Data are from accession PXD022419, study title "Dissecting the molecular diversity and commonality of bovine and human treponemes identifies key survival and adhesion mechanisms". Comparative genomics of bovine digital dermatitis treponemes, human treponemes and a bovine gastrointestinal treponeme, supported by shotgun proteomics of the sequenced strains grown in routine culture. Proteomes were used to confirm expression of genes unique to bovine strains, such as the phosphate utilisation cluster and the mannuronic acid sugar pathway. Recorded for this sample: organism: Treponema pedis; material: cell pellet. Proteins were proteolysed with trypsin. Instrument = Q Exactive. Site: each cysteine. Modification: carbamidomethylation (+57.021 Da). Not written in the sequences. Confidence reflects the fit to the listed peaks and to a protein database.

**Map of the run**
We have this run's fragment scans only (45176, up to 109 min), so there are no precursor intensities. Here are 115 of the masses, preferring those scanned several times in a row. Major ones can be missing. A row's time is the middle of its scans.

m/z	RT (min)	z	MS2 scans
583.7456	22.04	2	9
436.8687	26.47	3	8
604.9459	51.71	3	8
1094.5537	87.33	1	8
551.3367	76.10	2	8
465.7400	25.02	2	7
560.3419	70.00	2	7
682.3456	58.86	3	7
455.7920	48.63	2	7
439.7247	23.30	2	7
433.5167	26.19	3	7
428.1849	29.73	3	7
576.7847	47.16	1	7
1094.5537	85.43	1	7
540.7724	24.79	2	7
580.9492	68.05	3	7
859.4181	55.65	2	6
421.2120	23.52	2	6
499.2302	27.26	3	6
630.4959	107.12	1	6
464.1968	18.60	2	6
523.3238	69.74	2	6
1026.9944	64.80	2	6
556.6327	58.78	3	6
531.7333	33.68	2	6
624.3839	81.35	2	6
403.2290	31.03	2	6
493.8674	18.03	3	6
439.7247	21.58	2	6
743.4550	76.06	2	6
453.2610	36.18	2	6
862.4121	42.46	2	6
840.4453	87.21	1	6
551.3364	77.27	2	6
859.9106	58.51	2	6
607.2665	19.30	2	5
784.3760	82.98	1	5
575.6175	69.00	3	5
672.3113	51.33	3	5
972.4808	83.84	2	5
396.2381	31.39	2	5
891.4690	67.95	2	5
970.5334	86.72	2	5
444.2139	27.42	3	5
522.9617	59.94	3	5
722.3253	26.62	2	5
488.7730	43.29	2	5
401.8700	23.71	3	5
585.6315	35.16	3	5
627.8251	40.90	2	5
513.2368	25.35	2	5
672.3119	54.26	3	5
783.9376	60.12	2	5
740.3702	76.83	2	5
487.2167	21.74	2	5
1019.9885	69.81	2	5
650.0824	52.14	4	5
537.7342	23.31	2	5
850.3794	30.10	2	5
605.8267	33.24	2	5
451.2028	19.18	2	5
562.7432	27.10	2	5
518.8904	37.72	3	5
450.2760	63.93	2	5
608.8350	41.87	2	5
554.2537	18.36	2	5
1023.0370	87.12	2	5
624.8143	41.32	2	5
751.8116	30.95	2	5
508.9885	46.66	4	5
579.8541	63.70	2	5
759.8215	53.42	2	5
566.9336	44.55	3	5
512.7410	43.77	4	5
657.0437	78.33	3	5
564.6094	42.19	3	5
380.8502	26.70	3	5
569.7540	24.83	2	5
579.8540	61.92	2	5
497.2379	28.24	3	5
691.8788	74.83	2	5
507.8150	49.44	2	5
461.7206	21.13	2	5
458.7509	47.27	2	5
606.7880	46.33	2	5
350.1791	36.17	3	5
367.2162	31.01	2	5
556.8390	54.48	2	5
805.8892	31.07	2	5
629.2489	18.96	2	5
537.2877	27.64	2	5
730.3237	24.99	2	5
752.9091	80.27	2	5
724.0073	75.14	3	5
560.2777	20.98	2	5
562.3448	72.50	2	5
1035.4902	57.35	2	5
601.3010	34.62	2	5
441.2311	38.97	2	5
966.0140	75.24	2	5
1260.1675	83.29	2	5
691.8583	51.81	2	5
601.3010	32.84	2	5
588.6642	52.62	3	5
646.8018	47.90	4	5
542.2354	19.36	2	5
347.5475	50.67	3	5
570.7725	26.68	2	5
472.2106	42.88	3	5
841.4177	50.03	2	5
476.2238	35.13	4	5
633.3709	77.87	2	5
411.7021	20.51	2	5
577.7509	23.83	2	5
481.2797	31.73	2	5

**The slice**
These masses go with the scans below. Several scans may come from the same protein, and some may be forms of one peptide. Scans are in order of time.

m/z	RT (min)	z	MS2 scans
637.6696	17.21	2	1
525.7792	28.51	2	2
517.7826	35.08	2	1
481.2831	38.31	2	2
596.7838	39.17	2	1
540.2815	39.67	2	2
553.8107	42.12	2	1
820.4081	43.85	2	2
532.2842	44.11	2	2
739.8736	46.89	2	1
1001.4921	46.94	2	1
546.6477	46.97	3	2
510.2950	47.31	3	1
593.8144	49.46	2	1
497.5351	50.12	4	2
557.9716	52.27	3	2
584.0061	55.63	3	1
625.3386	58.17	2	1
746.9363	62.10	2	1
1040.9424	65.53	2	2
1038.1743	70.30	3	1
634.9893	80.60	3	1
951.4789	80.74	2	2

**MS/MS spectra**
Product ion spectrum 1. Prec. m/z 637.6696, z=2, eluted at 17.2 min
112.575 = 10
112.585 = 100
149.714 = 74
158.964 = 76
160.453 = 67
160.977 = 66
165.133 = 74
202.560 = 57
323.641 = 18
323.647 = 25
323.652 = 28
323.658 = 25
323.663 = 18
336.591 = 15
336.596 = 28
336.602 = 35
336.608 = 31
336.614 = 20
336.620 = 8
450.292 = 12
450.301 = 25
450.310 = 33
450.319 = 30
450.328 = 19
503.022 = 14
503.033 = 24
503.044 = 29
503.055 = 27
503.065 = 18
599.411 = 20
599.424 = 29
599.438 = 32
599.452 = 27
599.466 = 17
ID: not identified

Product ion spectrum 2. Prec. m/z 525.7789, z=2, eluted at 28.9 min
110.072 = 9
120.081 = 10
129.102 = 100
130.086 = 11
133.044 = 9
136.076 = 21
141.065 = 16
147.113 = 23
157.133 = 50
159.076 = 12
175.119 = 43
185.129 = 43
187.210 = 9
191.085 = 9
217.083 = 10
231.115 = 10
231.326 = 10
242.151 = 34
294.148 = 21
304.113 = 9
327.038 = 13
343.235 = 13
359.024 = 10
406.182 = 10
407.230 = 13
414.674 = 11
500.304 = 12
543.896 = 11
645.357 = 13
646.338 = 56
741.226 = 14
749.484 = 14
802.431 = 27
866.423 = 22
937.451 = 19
ID: IAGVSSEIM[Oxidation]K
Estimated probability: 0.99
Fragment assignments: 129.102 y1-H2O; 130.086 y1-NH3; 147.113 y1; 157.133 a2; 185.129 b2; 242.151 b3; 294.148 y2; 304.113 internal-SSE; 343.235 y3-CH4SO; 407.230 y3; 646.338 y6-CH4SO; 802.431 y8-CH4SO; 866.423 y8; 937.451 y9

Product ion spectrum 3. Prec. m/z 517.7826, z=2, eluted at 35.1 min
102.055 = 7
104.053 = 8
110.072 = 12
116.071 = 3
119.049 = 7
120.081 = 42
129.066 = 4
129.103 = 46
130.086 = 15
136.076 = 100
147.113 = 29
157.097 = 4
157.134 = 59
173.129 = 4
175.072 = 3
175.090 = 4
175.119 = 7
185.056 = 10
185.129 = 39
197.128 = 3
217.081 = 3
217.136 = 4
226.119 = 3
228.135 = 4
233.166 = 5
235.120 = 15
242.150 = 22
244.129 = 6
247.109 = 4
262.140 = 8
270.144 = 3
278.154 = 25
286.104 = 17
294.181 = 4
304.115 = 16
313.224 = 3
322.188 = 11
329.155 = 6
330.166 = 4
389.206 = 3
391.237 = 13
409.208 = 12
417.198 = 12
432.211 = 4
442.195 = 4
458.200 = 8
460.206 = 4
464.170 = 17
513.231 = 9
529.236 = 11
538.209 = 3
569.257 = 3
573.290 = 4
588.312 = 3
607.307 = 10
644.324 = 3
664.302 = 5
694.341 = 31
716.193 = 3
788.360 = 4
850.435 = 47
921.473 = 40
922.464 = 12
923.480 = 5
Relative to scan 2, this peptide measures about 15.99 Da lighter. Shared peaks include scan 2's b2, b3 and y1. Moved by the same mass: that scan's y2 to 278.154, y3 to 391.237, y8 to 850.435, y9 to 921.473.
ID: IAGVSSEIMK
Estimated probability: 0.99
Fragment assignments: 102.055 imm(E); 104.053 imm(M); 129.066 internal-AG; 129.103 y1-H2O; 130.086 y1-NH3; 147.113 y1; 157.097 internal-GV; 157.134 a2; 175.072 internal-SS; 185.129 b2; 217.081 internal-SE; 226.119 internal-GVS-H2O; 228.135 internal-AGV; 242.150 b3; 244.129 internal-GVS; 278.154 y2; 286.104 internal-SSE-H2O; 304.115 internal-SSE; 330.166 internal-SEI; 391.237 y3; 417.198 internal-SSEI; 607.307 y5; 644.324 b7; 694.341 y6; 850.435 y8; 921.473 y9

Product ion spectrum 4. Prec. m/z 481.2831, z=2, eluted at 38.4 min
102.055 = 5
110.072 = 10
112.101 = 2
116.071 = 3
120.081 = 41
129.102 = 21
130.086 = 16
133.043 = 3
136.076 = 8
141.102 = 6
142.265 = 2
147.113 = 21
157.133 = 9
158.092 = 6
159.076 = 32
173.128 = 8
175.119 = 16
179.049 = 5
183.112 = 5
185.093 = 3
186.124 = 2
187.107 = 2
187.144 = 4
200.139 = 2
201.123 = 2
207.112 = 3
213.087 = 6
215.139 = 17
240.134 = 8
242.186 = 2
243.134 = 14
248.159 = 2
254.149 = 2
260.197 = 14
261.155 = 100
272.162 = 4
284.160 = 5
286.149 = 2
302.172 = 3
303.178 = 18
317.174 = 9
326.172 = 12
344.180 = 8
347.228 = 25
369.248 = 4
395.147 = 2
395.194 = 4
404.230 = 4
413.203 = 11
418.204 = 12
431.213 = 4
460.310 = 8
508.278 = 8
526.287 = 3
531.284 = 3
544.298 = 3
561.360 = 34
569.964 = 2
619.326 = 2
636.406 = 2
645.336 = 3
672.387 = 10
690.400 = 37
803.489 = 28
ID: SALETLSIK
Estimated probability: 0.99
Fragment assignments: 102.055 imm(E); 129.102 y1-H2O; 130.086 y1-NH3; 147.113 y1; 159.076 b2; 242.186 y2-H2O; 254.149 b3-H2O; 260.197 y2; 272.162 b3; 284.160 internal-TLS-H2O; 302.172 internal-TLS; 326.172 internal-LET-H2O; 344.180 internal-LET; 347.228 y3; 431.213 internal-ETLS; 460.310 y4; 561.360 y5; 672.387 y6-H2O; 690.400 y6; 803.489 y7

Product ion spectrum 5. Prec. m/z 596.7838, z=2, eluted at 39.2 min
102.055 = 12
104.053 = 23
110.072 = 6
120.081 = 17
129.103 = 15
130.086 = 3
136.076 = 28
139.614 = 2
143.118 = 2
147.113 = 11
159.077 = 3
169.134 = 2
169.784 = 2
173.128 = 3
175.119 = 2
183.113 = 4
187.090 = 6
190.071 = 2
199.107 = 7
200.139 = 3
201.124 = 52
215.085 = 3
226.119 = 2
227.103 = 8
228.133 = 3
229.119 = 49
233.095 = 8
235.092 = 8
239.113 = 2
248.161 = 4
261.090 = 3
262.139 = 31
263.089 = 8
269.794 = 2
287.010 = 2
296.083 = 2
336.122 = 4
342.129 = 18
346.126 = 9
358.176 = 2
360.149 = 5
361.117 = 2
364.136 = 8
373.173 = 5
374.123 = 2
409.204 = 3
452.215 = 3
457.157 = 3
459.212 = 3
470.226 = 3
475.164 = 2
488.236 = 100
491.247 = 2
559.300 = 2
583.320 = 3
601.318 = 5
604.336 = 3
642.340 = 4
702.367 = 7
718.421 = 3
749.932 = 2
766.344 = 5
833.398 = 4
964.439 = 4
ID: VEMMTIPEDK
Estimated probability: 0.99
Fragment assignments: 102.055 imm(E); 104.053 imm(M); 129.103 y1-H2O; 130.086 y1-NH3; 147.113 y1; 199.107 internal-PE-CO; 201.124 a2; 215.085 internal-MT-H2O; 227.103 internal-PE; 229.119 b2; 233.095 internal-MT; 235.092 internal-MM-CO; 261.090 internal-EM; 262.139 y2; 263.089 internal-MM; 342.129 internal-PED; 346.126 internal-MMT-H2O; 364.136 internal-MMT; 373.173 y3-H2O; 470.226 y4-H2O; 488.236 y4; 583.320 y5-H2O; 601.318 y5; 702.367 y6; 833.398 y7; 964.439 y8

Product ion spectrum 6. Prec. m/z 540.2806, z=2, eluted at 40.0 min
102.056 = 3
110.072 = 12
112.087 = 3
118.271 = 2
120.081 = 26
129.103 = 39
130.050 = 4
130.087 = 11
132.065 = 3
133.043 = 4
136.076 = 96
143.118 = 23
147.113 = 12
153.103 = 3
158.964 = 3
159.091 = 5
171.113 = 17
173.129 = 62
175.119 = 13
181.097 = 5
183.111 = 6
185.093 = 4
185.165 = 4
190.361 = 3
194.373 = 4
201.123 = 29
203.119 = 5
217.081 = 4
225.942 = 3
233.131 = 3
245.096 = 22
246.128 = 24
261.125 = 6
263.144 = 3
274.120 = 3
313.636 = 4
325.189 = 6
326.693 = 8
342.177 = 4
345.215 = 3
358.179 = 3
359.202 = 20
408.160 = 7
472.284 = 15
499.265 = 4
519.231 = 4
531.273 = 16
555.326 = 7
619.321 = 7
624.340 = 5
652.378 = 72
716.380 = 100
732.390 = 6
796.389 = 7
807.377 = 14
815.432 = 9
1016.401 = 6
ID: SLYPM[Oxidation]IPSR
Estimated probability: 0.99
Fragment assignments: 112.087 imm(R-NH3); 136.076 imm(Y); 173.129 a2; 175.119 y1; 183.111 b2-H2O; 185.093 internal-PS; 201.123 b2; 245.096 internal-PM[Oxidation]; 261.125 internal-YP; 342.177 y3-NH3; 358.179 internal-PM[Oxidation]I; 359.202 y3; 408.160 internal-YPM[Oxidation]; 472.284 y4; 531.273 prec-H2O++; 555.326 y5-CH4SO; 619.321 y5; 652.378 y6-CH4SO; 716.380 y6

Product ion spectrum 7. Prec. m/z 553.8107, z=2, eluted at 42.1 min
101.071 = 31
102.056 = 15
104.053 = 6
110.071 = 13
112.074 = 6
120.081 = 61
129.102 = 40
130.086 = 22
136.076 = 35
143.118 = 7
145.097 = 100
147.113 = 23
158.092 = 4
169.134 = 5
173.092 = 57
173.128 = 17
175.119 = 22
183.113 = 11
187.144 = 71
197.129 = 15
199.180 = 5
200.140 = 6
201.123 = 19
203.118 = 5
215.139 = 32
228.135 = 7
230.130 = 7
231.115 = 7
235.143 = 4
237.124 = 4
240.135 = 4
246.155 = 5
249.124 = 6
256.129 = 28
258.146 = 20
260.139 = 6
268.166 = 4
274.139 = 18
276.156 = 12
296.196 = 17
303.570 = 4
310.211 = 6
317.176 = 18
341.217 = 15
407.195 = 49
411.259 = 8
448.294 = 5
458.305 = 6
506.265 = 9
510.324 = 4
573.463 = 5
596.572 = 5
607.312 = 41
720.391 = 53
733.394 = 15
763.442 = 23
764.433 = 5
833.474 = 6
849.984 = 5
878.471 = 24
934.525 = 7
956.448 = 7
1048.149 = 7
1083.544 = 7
ID: TATIITVMEK
Estimated probability: 0.99
Fragment assignments: 102.056 imm(E); 104.053 imm(M); 129.102 y1-H2O; 130.086 y1-NH3; 145.097 a2; 147.113 y1; 173.092 b2; 173.128 internal-TV-CO; 183.113 internal-TV-H2O; 187.144 internal-TI-CO; 197.129 internal-TI-H2O; 201.123 internal-TV; 215.139 internal-TI; 231.115 internal-VM; 256.129 b3-H2O; 258.146 y2-H2O; 274.139 b3; 276.156 y2; 407.195 y3; 506.265 y4; 607.312 y5; 720.391 y6; 833.474 y7; 934.525 y8

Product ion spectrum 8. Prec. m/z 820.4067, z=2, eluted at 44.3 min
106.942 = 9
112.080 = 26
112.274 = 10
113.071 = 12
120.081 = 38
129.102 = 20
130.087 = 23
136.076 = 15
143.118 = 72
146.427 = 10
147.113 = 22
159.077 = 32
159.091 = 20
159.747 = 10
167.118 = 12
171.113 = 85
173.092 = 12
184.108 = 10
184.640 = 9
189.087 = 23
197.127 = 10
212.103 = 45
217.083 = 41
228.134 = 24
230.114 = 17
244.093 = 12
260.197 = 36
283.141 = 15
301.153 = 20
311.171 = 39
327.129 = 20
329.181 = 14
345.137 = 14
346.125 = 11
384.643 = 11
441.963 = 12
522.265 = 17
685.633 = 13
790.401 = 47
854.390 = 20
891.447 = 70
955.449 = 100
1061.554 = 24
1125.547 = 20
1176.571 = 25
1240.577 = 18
ID: VAGTADGITGFQM[Oxidation]DIK
Estimated probability: 0.99
Fragment assignments: 120.081 imm(F); 129.102 y1-H2O; 130.087 y1-NH3; 143.118 a2; 147.113 y1; 159.077 internal-GT; 171.113 b2; 173.092 internal-TA; 212.103 internal-AGT-H2O; 228.134 b3; 230.114 internal-AGT; 244.093 internal-ADG; 260.197 y2; 301.153 internal-AGTA; 311.171 b4-H2O; 329.181 b4; 345.137 internal-GTAD; 522.265 y4; 955.449 y8; 1061.554 y10-CH4SO; 1125.547 y10; 1240.577 y11

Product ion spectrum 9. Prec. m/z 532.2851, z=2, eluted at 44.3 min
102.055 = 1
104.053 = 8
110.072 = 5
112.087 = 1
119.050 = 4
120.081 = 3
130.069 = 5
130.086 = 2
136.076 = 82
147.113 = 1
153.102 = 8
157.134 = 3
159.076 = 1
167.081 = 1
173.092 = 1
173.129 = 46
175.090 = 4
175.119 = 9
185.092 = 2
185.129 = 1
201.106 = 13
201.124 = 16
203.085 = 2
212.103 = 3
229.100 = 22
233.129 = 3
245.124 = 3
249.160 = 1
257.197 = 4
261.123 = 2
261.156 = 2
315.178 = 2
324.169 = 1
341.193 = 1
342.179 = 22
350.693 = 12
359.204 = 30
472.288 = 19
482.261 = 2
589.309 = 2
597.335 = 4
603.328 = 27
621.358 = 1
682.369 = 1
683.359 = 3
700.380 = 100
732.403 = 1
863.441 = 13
Against scan 6, the neutral mass is about 15.99 Da lighter. Shared peaks include that scan's b2, y1, y3 and y4. Moved by the same mass: that scan's y5 to 603.328, y6 to 700.380.
ID: SLYPMIPSR
Estimated probability: 0.99
Fragment assignments: 104.053 imm(M); 112.087 imm(R-NH3); 136.076 imm(Y); 167.081 internal-PS-H2O; 173.129 a2; 175.119 y1; 185.092 internal-PS; 201.106 internal-PM-CO; 201.124 b2; 229.100 internal-PM; 233.129 internal-YP-CO; 245.124 y2-NH3; 261.123 internal-YP; 341.193 y3-H2O; 342.179 y3-NH3; 350.693 y6++; 359.204 y3; 472.288 y4; 603.328 y5; 682.369 y6-H2O; 683.359 y6-NH3; 700.380 y6; 863.441 y7

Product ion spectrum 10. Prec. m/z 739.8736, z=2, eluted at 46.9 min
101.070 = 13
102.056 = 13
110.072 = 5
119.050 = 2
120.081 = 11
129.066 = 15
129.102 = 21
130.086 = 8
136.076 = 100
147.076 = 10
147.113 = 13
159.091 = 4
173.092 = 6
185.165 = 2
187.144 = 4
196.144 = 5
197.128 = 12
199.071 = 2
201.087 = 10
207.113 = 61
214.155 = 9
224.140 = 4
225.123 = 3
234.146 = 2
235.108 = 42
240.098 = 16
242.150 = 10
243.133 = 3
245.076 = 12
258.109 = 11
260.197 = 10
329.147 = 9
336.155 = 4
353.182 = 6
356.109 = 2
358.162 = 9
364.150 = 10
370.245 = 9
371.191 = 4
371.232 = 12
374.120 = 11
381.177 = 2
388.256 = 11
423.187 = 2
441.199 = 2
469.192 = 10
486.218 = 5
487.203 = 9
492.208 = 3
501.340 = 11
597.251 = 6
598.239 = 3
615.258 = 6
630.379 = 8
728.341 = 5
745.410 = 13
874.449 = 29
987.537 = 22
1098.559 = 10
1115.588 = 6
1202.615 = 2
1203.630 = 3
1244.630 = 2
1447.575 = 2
ID: YAEQLEDEIQLK
Estimated probability: 0.99
Fragment assignments: 101.070 imm(Q); 102.056 imm(E); 129.102 y1-H2O; 130.086 y1-NH3; 136.076 imm(Y); 147.113 y1; 173.092 internal-AE-CO; 201.087 internal-AE; 207.113 a2; 214.155 internal-QL-CO; 225.123 internal-LE-H2O; 235.108 b2; 240.098 internal-EQ-H2O; 242.150 internal-QL; 243.133 internal-LE; 245.076 internal-ED; 258.109 internal-EQ; 260.197 y2; 329.147 internal-AEQ; 336.155 a3; 353.182 internal-EQL-H2O; 356.109 internal-EDE-H2O; 358.162 internal-LED; 364.150 b3; 370.245 y3-H2O; 371.191 internal-EQL; 371.232 y3-NH3; 374.120 internal-EDE; 388.256 y3; 486.218 internal-QLED; 487.203 internal-LEDE; 492.208 b4; 501.340 y4; 630.379 y5; 745.410 y6; 874.449 y7; 987.537 y8; 1098.559 y9-NH3; 1115.588 y9; 1244.630 y10

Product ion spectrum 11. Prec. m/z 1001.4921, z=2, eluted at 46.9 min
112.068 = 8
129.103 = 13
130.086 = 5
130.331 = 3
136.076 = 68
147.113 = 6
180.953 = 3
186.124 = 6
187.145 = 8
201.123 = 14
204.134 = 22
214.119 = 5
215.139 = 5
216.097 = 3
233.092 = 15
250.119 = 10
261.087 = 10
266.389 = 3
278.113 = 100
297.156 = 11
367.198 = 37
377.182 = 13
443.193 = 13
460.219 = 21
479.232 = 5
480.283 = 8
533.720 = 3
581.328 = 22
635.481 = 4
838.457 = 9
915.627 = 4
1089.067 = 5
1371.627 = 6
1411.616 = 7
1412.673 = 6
ID: YNVTINTENDGTVTIYGK
Estimated probability: 0.90
Fragment assignments: 129.103 y1-H2O; 130.086 y1-NH3; 136.076 imm(Y); 147.113 y1; 186.124 y2-H2O; 187.145 internal-TI-CO; 201.123 internal-VT; 204.134 y2; 214.119 internal-NV; 215.139 internal-TI; 216.097 internal-NT; 250.119 a2; 261.087 b2-NH3; 278.113 b2; 367.198 y3; 377.182 b3; 460.219 b4-H2O; 480.283 y4; 581.328 y5

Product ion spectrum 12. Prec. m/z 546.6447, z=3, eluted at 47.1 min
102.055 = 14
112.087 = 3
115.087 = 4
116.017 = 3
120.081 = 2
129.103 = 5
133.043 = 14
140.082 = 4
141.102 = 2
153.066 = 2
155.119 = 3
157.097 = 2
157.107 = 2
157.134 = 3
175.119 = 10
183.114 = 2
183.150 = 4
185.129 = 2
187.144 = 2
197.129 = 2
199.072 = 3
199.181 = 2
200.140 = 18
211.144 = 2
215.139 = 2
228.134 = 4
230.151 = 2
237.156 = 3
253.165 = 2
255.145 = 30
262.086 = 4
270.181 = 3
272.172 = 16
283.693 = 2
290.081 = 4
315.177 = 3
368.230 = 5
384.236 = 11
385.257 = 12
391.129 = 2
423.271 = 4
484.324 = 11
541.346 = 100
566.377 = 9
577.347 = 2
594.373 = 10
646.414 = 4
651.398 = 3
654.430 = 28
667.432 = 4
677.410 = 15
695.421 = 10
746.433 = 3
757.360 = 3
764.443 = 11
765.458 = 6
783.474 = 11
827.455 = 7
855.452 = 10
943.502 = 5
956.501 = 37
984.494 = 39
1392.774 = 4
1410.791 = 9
ID: NIRPITCEIGVLPR
Estimated probability: 0.99
Fragment assignments: 102.055 imm(E); 112.087 imm(R-NH3); 129.103 internal-GV-CO; 133.043 imm(C(cam)); 157.097 internal-GV; 157.107 y1-H2O; 175.119 y1; 183.150 internal-PI-CO; 187.144 internal-IT-CO; 197.129 internal-IT-H2O; 200.140 a2; 211.144 internal-PI; 215.139 internal-IT; 228.134 b2; 255.145 y2-NH3; 262.086 internal-TC; 270.181 internal-IGV; 272.172 y2; 290.081 internal-CE; 368.230 y3-NH3; 384.236 b3; 385.257 y3; 391.129 internal-TCE; 484.324 y4; 541.346 y5; 566.377 a5; 577.347 b5-NH3; 594.373 b5; 654.430 y6; 677.410 b6-H2O; 695.421 b6; 765.458 y7-H2O; 783.474 y7; 827.455 a7; 855.452 b7; 943.502 y8; 956.501 a8; 984.494 b8; 1392.774 y12-H2O; 1410.791 y12

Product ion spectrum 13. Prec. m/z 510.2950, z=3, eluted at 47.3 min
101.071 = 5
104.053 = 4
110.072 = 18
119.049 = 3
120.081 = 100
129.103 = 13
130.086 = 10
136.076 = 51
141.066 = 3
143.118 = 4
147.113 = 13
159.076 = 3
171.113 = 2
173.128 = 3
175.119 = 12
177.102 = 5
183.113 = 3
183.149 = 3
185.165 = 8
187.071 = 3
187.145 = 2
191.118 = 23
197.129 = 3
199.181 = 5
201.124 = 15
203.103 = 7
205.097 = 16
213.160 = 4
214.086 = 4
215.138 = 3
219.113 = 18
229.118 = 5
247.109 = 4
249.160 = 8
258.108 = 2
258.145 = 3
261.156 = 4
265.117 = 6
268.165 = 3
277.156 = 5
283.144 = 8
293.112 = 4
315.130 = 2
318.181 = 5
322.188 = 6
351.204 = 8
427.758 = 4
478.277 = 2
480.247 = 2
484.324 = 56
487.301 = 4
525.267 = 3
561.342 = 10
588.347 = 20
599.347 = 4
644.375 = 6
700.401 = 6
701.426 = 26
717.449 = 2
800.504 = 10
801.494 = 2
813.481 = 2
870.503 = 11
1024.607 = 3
ID: VEYIVAHGIVSTLK
Estimated probability: 0.50
Fragment assignments: 110.072 imm(H); 129.103 y1-H2O; 130.086 y1-NH3; 136.076 imm(Y); 147.113 y1; 201.124 a2; 229.118 b2; 427.758 y8++; 717.449 y7; 1024.607 y10
Probably mixed in: AFVLTLQAR/2 at m/z 509.81, with 175.119 y1; 219.113 b2; 318.181 b3; 487.301 y4; 588.347 y5; 701.426 y6; 800.504 y7

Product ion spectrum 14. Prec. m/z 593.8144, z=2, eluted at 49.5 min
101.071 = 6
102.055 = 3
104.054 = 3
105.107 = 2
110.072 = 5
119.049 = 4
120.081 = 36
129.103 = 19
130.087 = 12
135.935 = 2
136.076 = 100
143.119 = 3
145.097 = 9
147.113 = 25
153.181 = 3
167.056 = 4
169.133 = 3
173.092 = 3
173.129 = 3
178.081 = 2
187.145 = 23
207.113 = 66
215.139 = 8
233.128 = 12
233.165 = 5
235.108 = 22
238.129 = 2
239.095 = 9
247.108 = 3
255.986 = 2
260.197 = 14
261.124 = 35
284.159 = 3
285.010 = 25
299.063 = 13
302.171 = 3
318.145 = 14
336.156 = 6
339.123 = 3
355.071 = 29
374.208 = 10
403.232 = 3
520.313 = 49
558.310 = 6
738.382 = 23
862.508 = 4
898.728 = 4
ID: AYTLSMPYIK
Estimated probability: 0.99
Fragment assignments: 104.054 imm(M); 129.103 y1-H2O; 130.087 y1-NH3; 136.076 imm(Y); 147.113 y1; 187.145 internal-TL-CO; 207.113 a2; 215.139 internal-TL; 233.128 internal-PY-CO; 235.108 b2; 260.197 y2; 261.124 internal-PY; 284.159 internal-TLS-H2O; 302.171 internal-TLS; 318.145 b3-H2O; 336.156 b3; 374.208 internal-PYI; 520.313 y4; 738.382 y6

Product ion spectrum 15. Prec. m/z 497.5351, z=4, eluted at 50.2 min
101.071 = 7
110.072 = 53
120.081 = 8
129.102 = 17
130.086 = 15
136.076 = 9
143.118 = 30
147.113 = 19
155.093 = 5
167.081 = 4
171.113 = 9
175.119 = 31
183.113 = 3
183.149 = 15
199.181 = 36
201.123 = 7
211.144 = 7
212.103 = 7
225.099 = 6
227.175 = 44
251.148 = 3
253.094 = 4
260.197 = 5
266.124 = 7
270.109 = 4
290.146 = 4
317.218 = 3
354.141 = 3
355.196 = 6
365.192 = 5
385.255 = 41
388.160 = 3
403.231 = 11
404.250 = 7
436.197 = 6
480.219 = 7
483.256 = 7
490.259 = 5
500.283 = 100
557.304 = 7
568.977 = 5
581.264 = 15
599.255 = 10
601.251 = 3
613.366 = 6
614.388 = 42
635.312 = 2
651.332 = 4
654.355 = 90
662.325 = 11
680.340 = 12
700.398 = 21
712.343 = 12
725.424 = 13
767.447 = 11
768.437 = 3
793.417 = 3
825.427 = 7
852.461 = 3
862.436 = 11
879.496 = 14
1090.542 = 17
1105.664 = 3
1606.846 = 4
ID: LGLPNSHYLIHQPLSGIK
Estimated probability: 0.99
Fragment assignments: 101.071 imm(Q); 110.072 imm(H); 129.102 y1-H2O; 130.086 y1-NH3; 136.076 imm(Y); 143.118 a2; 147.113 y1; 171.113 b2; 260.197 y2; 317.218 y3; 355.196 internal-PLSG; 388.160 internal-SHY; 404.250 y4; 599.255 internal-PNSHY; 614.388 y6; 712.343 internal-PNSHYL; 725.424 y7-NH3; 852.461 y15++; 879.496 y8; 1105.664 y10; 1606.846 y14
Probably mixed in: NLHDTVLSLPLDR/3 at m/z 498.28, with 175.119 y1; 290.146 y2; 365.192 b3; 403.231 y3; 480.219 b4; 500.283 y4; 581.264 b5; 613.366 y5; 680.340 b6; 700.398 y6; 793.417 b7

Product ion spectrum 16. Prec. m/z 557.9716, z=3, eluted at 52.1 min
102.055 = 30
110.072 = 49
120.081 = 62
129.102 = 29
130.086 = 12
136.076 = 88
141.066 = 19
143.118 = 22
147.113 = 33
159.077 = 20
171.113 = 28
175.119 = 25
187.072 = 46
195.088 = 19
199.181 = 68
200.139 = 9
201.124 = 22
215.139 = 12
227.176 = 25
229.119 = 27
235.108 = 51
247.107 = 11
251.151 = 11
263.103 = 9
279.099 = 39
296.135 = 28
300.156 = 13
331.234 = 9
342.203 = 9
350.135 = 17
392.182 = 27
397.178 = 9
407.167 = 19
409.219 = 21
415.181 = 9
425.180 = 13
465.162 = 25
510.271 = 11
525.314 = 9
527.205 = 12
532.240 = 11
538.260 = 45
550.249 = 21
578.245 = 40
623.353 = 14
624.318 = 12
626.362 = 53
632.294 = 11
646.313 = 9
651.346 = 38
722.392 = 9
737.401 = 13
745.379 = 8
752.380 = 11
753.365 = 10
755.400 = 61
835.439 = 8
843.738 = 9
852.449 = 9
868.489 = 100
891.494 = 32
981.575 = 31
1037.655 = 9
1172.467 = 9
ID: IGEYDLILETGHLAK
Estimated probability: 0.99
Fragment assignments: 102.055 imm(E); 110.072 imm(H); 129.102 y1-H2O; 130.086 y1-NH3; 136.076 imm(Y); 143.118 a2; 147.113 y1; 171.113 b2; 200.139 y2-H2O; 201.124 y2-NH3; 296.135 internal-TGH; 300.156 b3; 331.234 y3; 342.203 internal-DLI; 350.135 internal-GEY; 392.182 internal-YDL; 409.219 internal-TGHL; 425.180 internal-ETGH; 465.162 internal-GEYD; 525.314 y5; 550.249 a5; 578.245 b5; 626.362 y6; 737.401 y7-H2O; 755.400 y7; 868.489 y8; 981.575 y9

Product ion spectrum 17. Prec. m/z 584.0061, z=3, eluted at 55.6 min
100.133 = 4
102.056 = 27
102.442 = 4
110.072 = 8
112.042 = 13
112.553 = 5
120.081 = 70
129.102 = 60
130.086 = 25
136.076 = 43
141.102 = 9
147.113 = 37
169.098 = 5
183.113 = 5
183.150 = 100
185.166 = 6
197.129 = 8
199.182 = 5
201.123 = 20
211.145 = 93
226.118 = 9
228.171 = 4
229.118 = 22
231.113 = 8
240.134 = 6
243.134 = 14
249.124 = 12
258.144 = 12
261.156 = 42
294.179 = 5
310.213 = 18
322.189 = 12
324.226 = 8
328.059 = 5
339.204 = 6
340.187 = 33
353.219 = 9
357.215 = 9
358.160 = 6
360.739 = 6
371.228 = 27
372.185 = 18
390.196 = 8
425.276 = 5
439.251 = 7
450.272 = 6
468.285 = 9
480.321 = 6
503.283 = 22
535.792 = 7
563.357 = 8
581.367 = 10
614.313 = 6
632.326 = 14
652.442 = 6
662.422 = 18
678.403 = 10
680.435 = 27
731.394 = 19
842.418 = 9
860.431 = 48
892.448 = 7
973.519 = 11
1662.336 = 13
ID: EKLPLVPLEVELENK
Estimated probability: 0.99
Fragment assignments: 102.056 a1; 129.102 y1-H2O; 130.086 y1-NH3; 147.113 y1; 240.134 b2-H2O; 258.144 b2; 261.156 y2; 310.213 internal-PLV; 324.226 internal-LPL; 340.187 internal-PLE; 353.219 b3-H2O; 358.160 internal-EVE; 371.228 b3; 372.185 y3-H2O; 390.196 y3; 450.272 b4-H2O; 468.285 b4; 503.283 y4; 535.792 y9++; 563.357 b5-H2O; 581.367 b5; 614.313 y5-H2O; 632.326 y5; 652.442 a6; 662.422 b6-H2O; 680.435 b6; 731.394 y6; 842.418 y7-H2O; 860.431 y7; 973.519 y8

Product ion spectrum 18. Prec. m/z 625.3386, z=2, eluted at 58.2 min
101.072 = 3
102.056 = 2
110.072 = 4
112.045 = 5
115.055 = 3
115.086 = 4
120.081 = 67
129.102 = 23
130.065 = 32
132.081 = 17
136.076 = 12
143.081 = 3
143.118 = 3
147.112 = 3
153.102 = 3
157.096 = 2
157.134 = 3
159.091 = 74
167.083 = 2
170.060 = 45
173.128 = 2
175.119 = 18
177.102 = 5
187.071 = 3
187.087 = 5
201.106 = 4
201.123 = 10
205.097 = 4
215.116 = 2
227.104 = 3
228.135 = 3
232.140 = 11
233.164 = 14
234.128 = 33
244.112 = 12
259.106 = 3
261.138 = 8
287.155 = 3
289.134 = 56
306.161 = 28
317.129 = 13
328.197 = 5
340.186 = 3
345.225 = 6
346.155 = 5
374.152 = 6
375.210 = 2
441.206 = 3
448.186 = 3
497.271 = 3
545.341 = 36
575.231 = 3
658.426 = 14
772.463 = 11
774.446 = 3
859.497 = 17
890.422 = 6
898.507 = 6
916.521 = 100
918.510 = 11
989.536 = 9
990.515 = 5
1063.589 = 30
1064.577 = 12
ID: WFGSNISLIGR
Estimated probability: 0.99
Fragment assignments: 120.081 imm(F); 159.091 imm(W); 173.128 internal-IS-CO; 175.119 y1; 177.102 internal-FG-CO; 201.123 internal-IS; 205.097 internal-FG; 215.116 y2-NH3; 228.135 internal-NI; 232.140 y2; 259.106 internal-GSN; 306.161 a2; 328.197 y3-NH3; 345.225 y3; 545.341 y5; 575.231 b5-NH3; 658.426 y6; 772.463 y7; 859.497 y8; 898.507 y9-H2O; 916.521 y9; 1063.589 y10

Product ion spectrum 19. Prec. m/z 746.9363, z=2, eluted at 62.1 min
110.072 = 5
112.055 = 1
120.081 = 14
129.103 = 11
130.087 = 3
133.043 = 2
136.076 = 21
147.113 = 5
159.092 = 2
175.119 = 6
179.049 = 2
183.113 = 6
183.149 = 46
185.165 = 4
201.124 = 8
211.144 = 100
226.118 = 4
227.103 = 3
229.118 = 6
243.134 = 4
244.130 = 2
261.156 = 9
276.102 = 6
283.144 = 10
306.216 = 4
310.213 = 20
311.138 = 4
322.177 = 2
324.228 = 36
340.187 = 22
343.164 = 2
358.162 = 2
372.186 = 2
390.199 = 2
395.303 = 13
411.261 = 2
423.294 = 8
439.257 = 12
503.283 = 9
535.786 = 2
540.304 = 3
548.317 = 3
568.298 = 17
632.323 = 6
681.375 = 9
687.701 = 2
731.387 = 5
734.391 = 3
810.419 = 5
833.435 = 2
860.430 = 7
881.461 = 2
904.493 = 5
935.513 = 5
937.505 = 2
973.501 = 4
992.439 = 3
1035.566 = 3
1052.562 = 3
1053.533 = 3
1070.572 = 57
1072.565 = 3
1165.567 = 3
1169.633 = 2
Relative to scan 17, this peptide measures about 257.14 Da lighter. The peaks in common include scan 17's y2, y3, y4, y5, y6, y7, y8 and y9++. Shifted by that mass: scan 17's b4 to 211.144 (b2 here), b5 to 324.228 (b3 here), b6 to 423.294 (b4 here).
ID: LPLVPLEVELENK
Estimated probability: 0.99
Fragment assignments: 129.103 y1-H2O; 130.087 y1-NH3; 147.113 y1; 183.149 a2; 201.124 internal-EV-CO; 211.144 b2; 229.118 internal-EV; 243.134 internal-LE; 244.130 y2-NH3; 261.156 y2; 306.216 b3-H2O; 310.213 internal-PLV; 322.177 internal-PLE-H2O; 324.228 b3; 340.187 internal-PLE; 358.162 internal-EVE; 372.186 y3-H2O; 390.199 y3; 395.303 a4; 423.294 b4; 439.257 internal-VPLE; 503.283 y4; 535.786 y9++; 568.298 internal-PLEVE; 632.323 y5; 681.375 y12-H2O++; 731.387 y6; 860.430 y7; 973.501 y8; 1052.562 y9-H2O; 1053.533 y9-NH3; 1070.572 y9; 1169.633 y10

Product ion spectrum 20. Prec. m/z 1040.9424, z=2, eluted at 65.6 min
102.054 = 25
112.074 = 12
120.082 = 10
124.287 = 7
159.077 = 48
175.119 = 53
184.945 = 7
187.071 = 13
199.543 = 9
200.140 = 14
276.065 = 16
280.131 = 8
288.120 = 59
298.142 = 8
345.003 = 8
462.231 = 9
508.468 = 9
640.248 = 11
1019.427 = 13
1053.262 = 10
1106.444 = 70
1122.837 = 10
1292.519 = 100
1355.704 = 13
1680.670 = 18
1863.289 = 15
ID: TGEIDCIWSCFSYTADR
Estimated probability: 0.99
Fragment assignments: 102.054 imm(E); 120.082 imm(F); 159.077 b2; 175.119 y1; 187.071 internal-GE; 276.065 internal-DC; 288.120 b3; 462.231 y4; 1019.427 y8; 1680.670 y13

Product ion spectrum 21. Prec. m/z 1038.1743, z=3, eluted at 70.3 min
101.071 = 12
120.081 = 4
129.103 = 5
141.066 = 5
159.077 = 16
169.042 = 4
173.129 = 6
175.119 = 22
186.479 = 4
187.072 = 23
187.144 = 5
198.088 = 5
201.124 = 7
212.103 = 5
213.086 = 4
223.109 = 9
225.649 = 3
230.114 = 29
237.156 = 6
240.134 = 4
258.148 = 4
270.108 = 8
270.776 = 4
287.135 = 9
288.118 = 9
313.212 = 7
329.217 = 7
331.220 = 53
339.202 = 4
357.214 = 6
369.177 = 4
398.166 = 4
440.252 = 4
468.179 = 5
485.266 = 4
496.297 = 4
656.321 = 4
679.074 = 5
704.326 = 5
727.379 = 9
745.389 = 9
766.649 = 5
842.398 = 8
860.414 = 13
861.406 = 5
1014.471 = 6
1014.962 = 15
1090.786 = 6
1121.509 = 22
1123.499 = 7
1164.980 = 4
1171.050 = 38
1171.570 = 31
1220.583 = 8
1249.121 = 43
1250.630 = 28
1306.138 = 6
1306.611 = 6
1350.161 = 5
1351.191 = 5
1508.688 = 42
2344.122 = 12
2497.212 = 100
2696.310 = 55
ID: GETQSLGVVTIGTVFDEQIYDDIEGDRR
Estimated probability: 0.90
Fragment assignments: 101.071 imm(Q); 120.081 imm(F); 159.077 a2; 173.129 internal-SL-CO; 175.119 y1; 187.072 b2; 201.124 internal-SL; 212.103 internal-TQ-H2O; 230.114 internal-TQ; 270.108 b3-H2O; 288.118 b3; 331.220 y2; 357.214 internal-SLGV; 398.166 b4-H2O; 485.266 y4-H2O; 727.379 y6-H2O; 745.389 y6; 842.398 y7-H2O; 860.414 y7; 1014.471 y17++; 1171.050 y20++; 1220.583 y21++; 1249.121 y22++; 1508.688 y12; 2497.212 y22

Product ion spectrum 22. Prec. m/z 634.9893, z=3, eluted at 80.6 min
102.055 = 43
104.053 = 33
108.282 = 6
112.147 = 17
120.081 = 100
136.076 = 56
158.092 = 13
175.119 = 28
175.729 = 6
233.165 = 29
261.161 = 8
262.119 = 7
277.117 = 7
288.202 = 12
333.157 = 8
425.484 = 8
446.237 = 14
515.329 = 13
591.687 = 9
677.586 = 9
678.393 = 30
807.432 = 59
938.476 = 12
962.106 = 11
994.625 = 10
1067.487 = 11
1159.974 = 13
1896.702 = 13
ID: LFNALFEEMEYNILR isolated at M+1
Estimated probability: 0.99
Fragment assignments: 102.055 imm(E); 104.053 imm(M); 120.081 imm(F); 136.076 imm(Y); 158.092 y1-NH3; 175.119 y1; 233.165 a2; 261.161 b2; 262.119 internal-FN; 277.117 internal-FE; 288.202 y2; 333.157 internal-FNA; 446.237 b4; 515.329 y4; 678.393 y5; 807.432 y6; 938.476 y7

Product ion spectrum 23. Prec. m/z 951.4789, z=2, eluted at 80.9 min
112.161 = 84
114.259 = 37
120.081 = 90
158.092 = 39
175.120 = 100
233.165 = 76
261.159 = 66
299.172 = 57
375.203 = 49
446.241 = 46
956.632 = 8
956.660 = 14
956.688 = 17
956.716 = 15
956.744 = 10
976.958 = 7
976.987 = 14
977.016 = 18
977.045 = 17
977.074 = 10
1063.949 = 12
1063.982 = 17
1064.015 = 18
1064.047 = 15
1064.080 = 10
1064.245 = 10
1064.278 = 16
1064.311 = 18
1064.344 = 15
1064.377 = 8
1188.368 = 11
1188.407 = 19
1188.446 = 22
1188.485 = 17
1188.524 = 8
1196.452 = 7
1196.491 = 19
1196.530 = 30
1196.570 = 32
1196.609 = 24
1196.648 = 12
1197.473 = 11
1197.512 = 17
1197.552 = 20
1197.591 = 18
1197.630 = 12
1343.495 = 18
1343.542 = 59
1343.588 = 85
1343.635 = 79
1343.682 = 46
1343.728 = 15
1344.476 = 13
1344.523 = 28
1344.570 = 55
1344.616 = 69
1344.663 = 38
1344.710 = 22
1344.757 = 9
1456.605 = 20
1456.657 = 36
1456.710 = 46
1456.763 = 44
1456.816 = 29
ID: LFNALFEEMEYNILR
Estimated probability: 0.90
Fragment assignments: 120.081 imm(F); 158.092 y1-NH3; 175.120 y1; 233.165 a2; 261.159 b2; 299.172 internal-NAL; 375.203 b3; 446.241 b4; 1196.570 y9; 1343.635 y10; 1456.710 y11

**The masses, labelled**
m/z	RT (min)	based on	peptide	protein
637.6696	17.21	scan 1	unlabelled	-
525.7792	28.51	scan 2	IAGVSSEIM[Oxidation]K	pnp
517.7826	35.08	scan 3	IAGVSSEIMK	pnp
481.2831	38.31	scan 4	SALETLSIK	Amino acid ABC transporter amino acid-binding protein (S5ZSH8)
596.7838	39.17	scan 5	VEMMTIPEDK	pnp
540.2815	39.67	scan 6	SLYPM[Oxidation]IPSR	pnp
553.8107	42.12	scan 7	TATIITVMEK	Amino acid ABC transporter amino acid-binding protein (S5ZSH8)
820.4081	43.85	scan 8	VAGTADGITGFQM[Oxidation]DIK	pnp
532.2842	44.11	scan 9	SLYPMIPSR	pnp
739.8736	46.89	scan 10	YAEQLEDEIQLK	pnp
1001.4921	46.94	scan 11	YNVTINTENDGTVTIYGK	pnp
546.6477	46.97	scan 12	NIRPITCEIGVLPR	pnp
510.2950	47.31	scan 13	VEYIVAHGIVSTLK (uncertain)	a variant or close relative of P-type Zn(2+) transporter (A0AA87NNL1), if the peptide is right
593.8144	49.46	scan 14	AYTLSMPYIK	Amino acid ABC transporter amino acid-binding protein (S5ZSH8)
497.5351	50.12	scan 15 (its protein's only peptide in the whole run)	LGLPNSHYLIHQPLSGIK	clpP (rests on one peptide)
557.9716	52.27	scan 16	IGEYDLILETGHLAK	pnp
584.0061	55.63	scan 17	EKLPLVPLEVELENK	pnp
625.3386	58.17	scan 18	WFGSNISLIGR	Amino acid ABC transporter amino acid-binding protein (S5ZSH8)
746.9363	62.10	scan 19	LPLVPLEVELENK	pnp
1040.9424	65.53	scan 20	TGEIDCIWSCFSYTADR	Amino acid ABC transporter amino acid-binding protein (S5ZSH8)
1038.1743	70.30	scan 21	GETQSLGVVTIGTVFDEQIYDDIEGDRR	pnp
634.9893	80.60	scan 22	LFNALFEEMEYNILR isolated at M+1	pnp
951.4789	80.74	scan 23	LFNALFEEMEYNILR	pnp

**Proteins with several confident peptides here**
- Scans 2, 3, 5, 6, 8, 9, 10, 11, 12, 16, 17, 19, 21, 22 and 23: 12 peptides of Polyribonucleotide nucleotidyltransferase (pnp, S6A3D1, Treponema pedis). These scans cover residues 9-23, 227-241, 279-305, 322-335, 345-372, 408-416, 494-519, 554-563 and 582-599 of its 697 residues.
- Scans 4, 7, 14, 18 and 20: 5 peptides of Amino acid ABC transporter amino acid-binding protein (TPE_0549, S5ZSH8, Treponema pedis). These scans cover residues 111-127, 130-149, 173-181 and 274-284 of its 284 residues.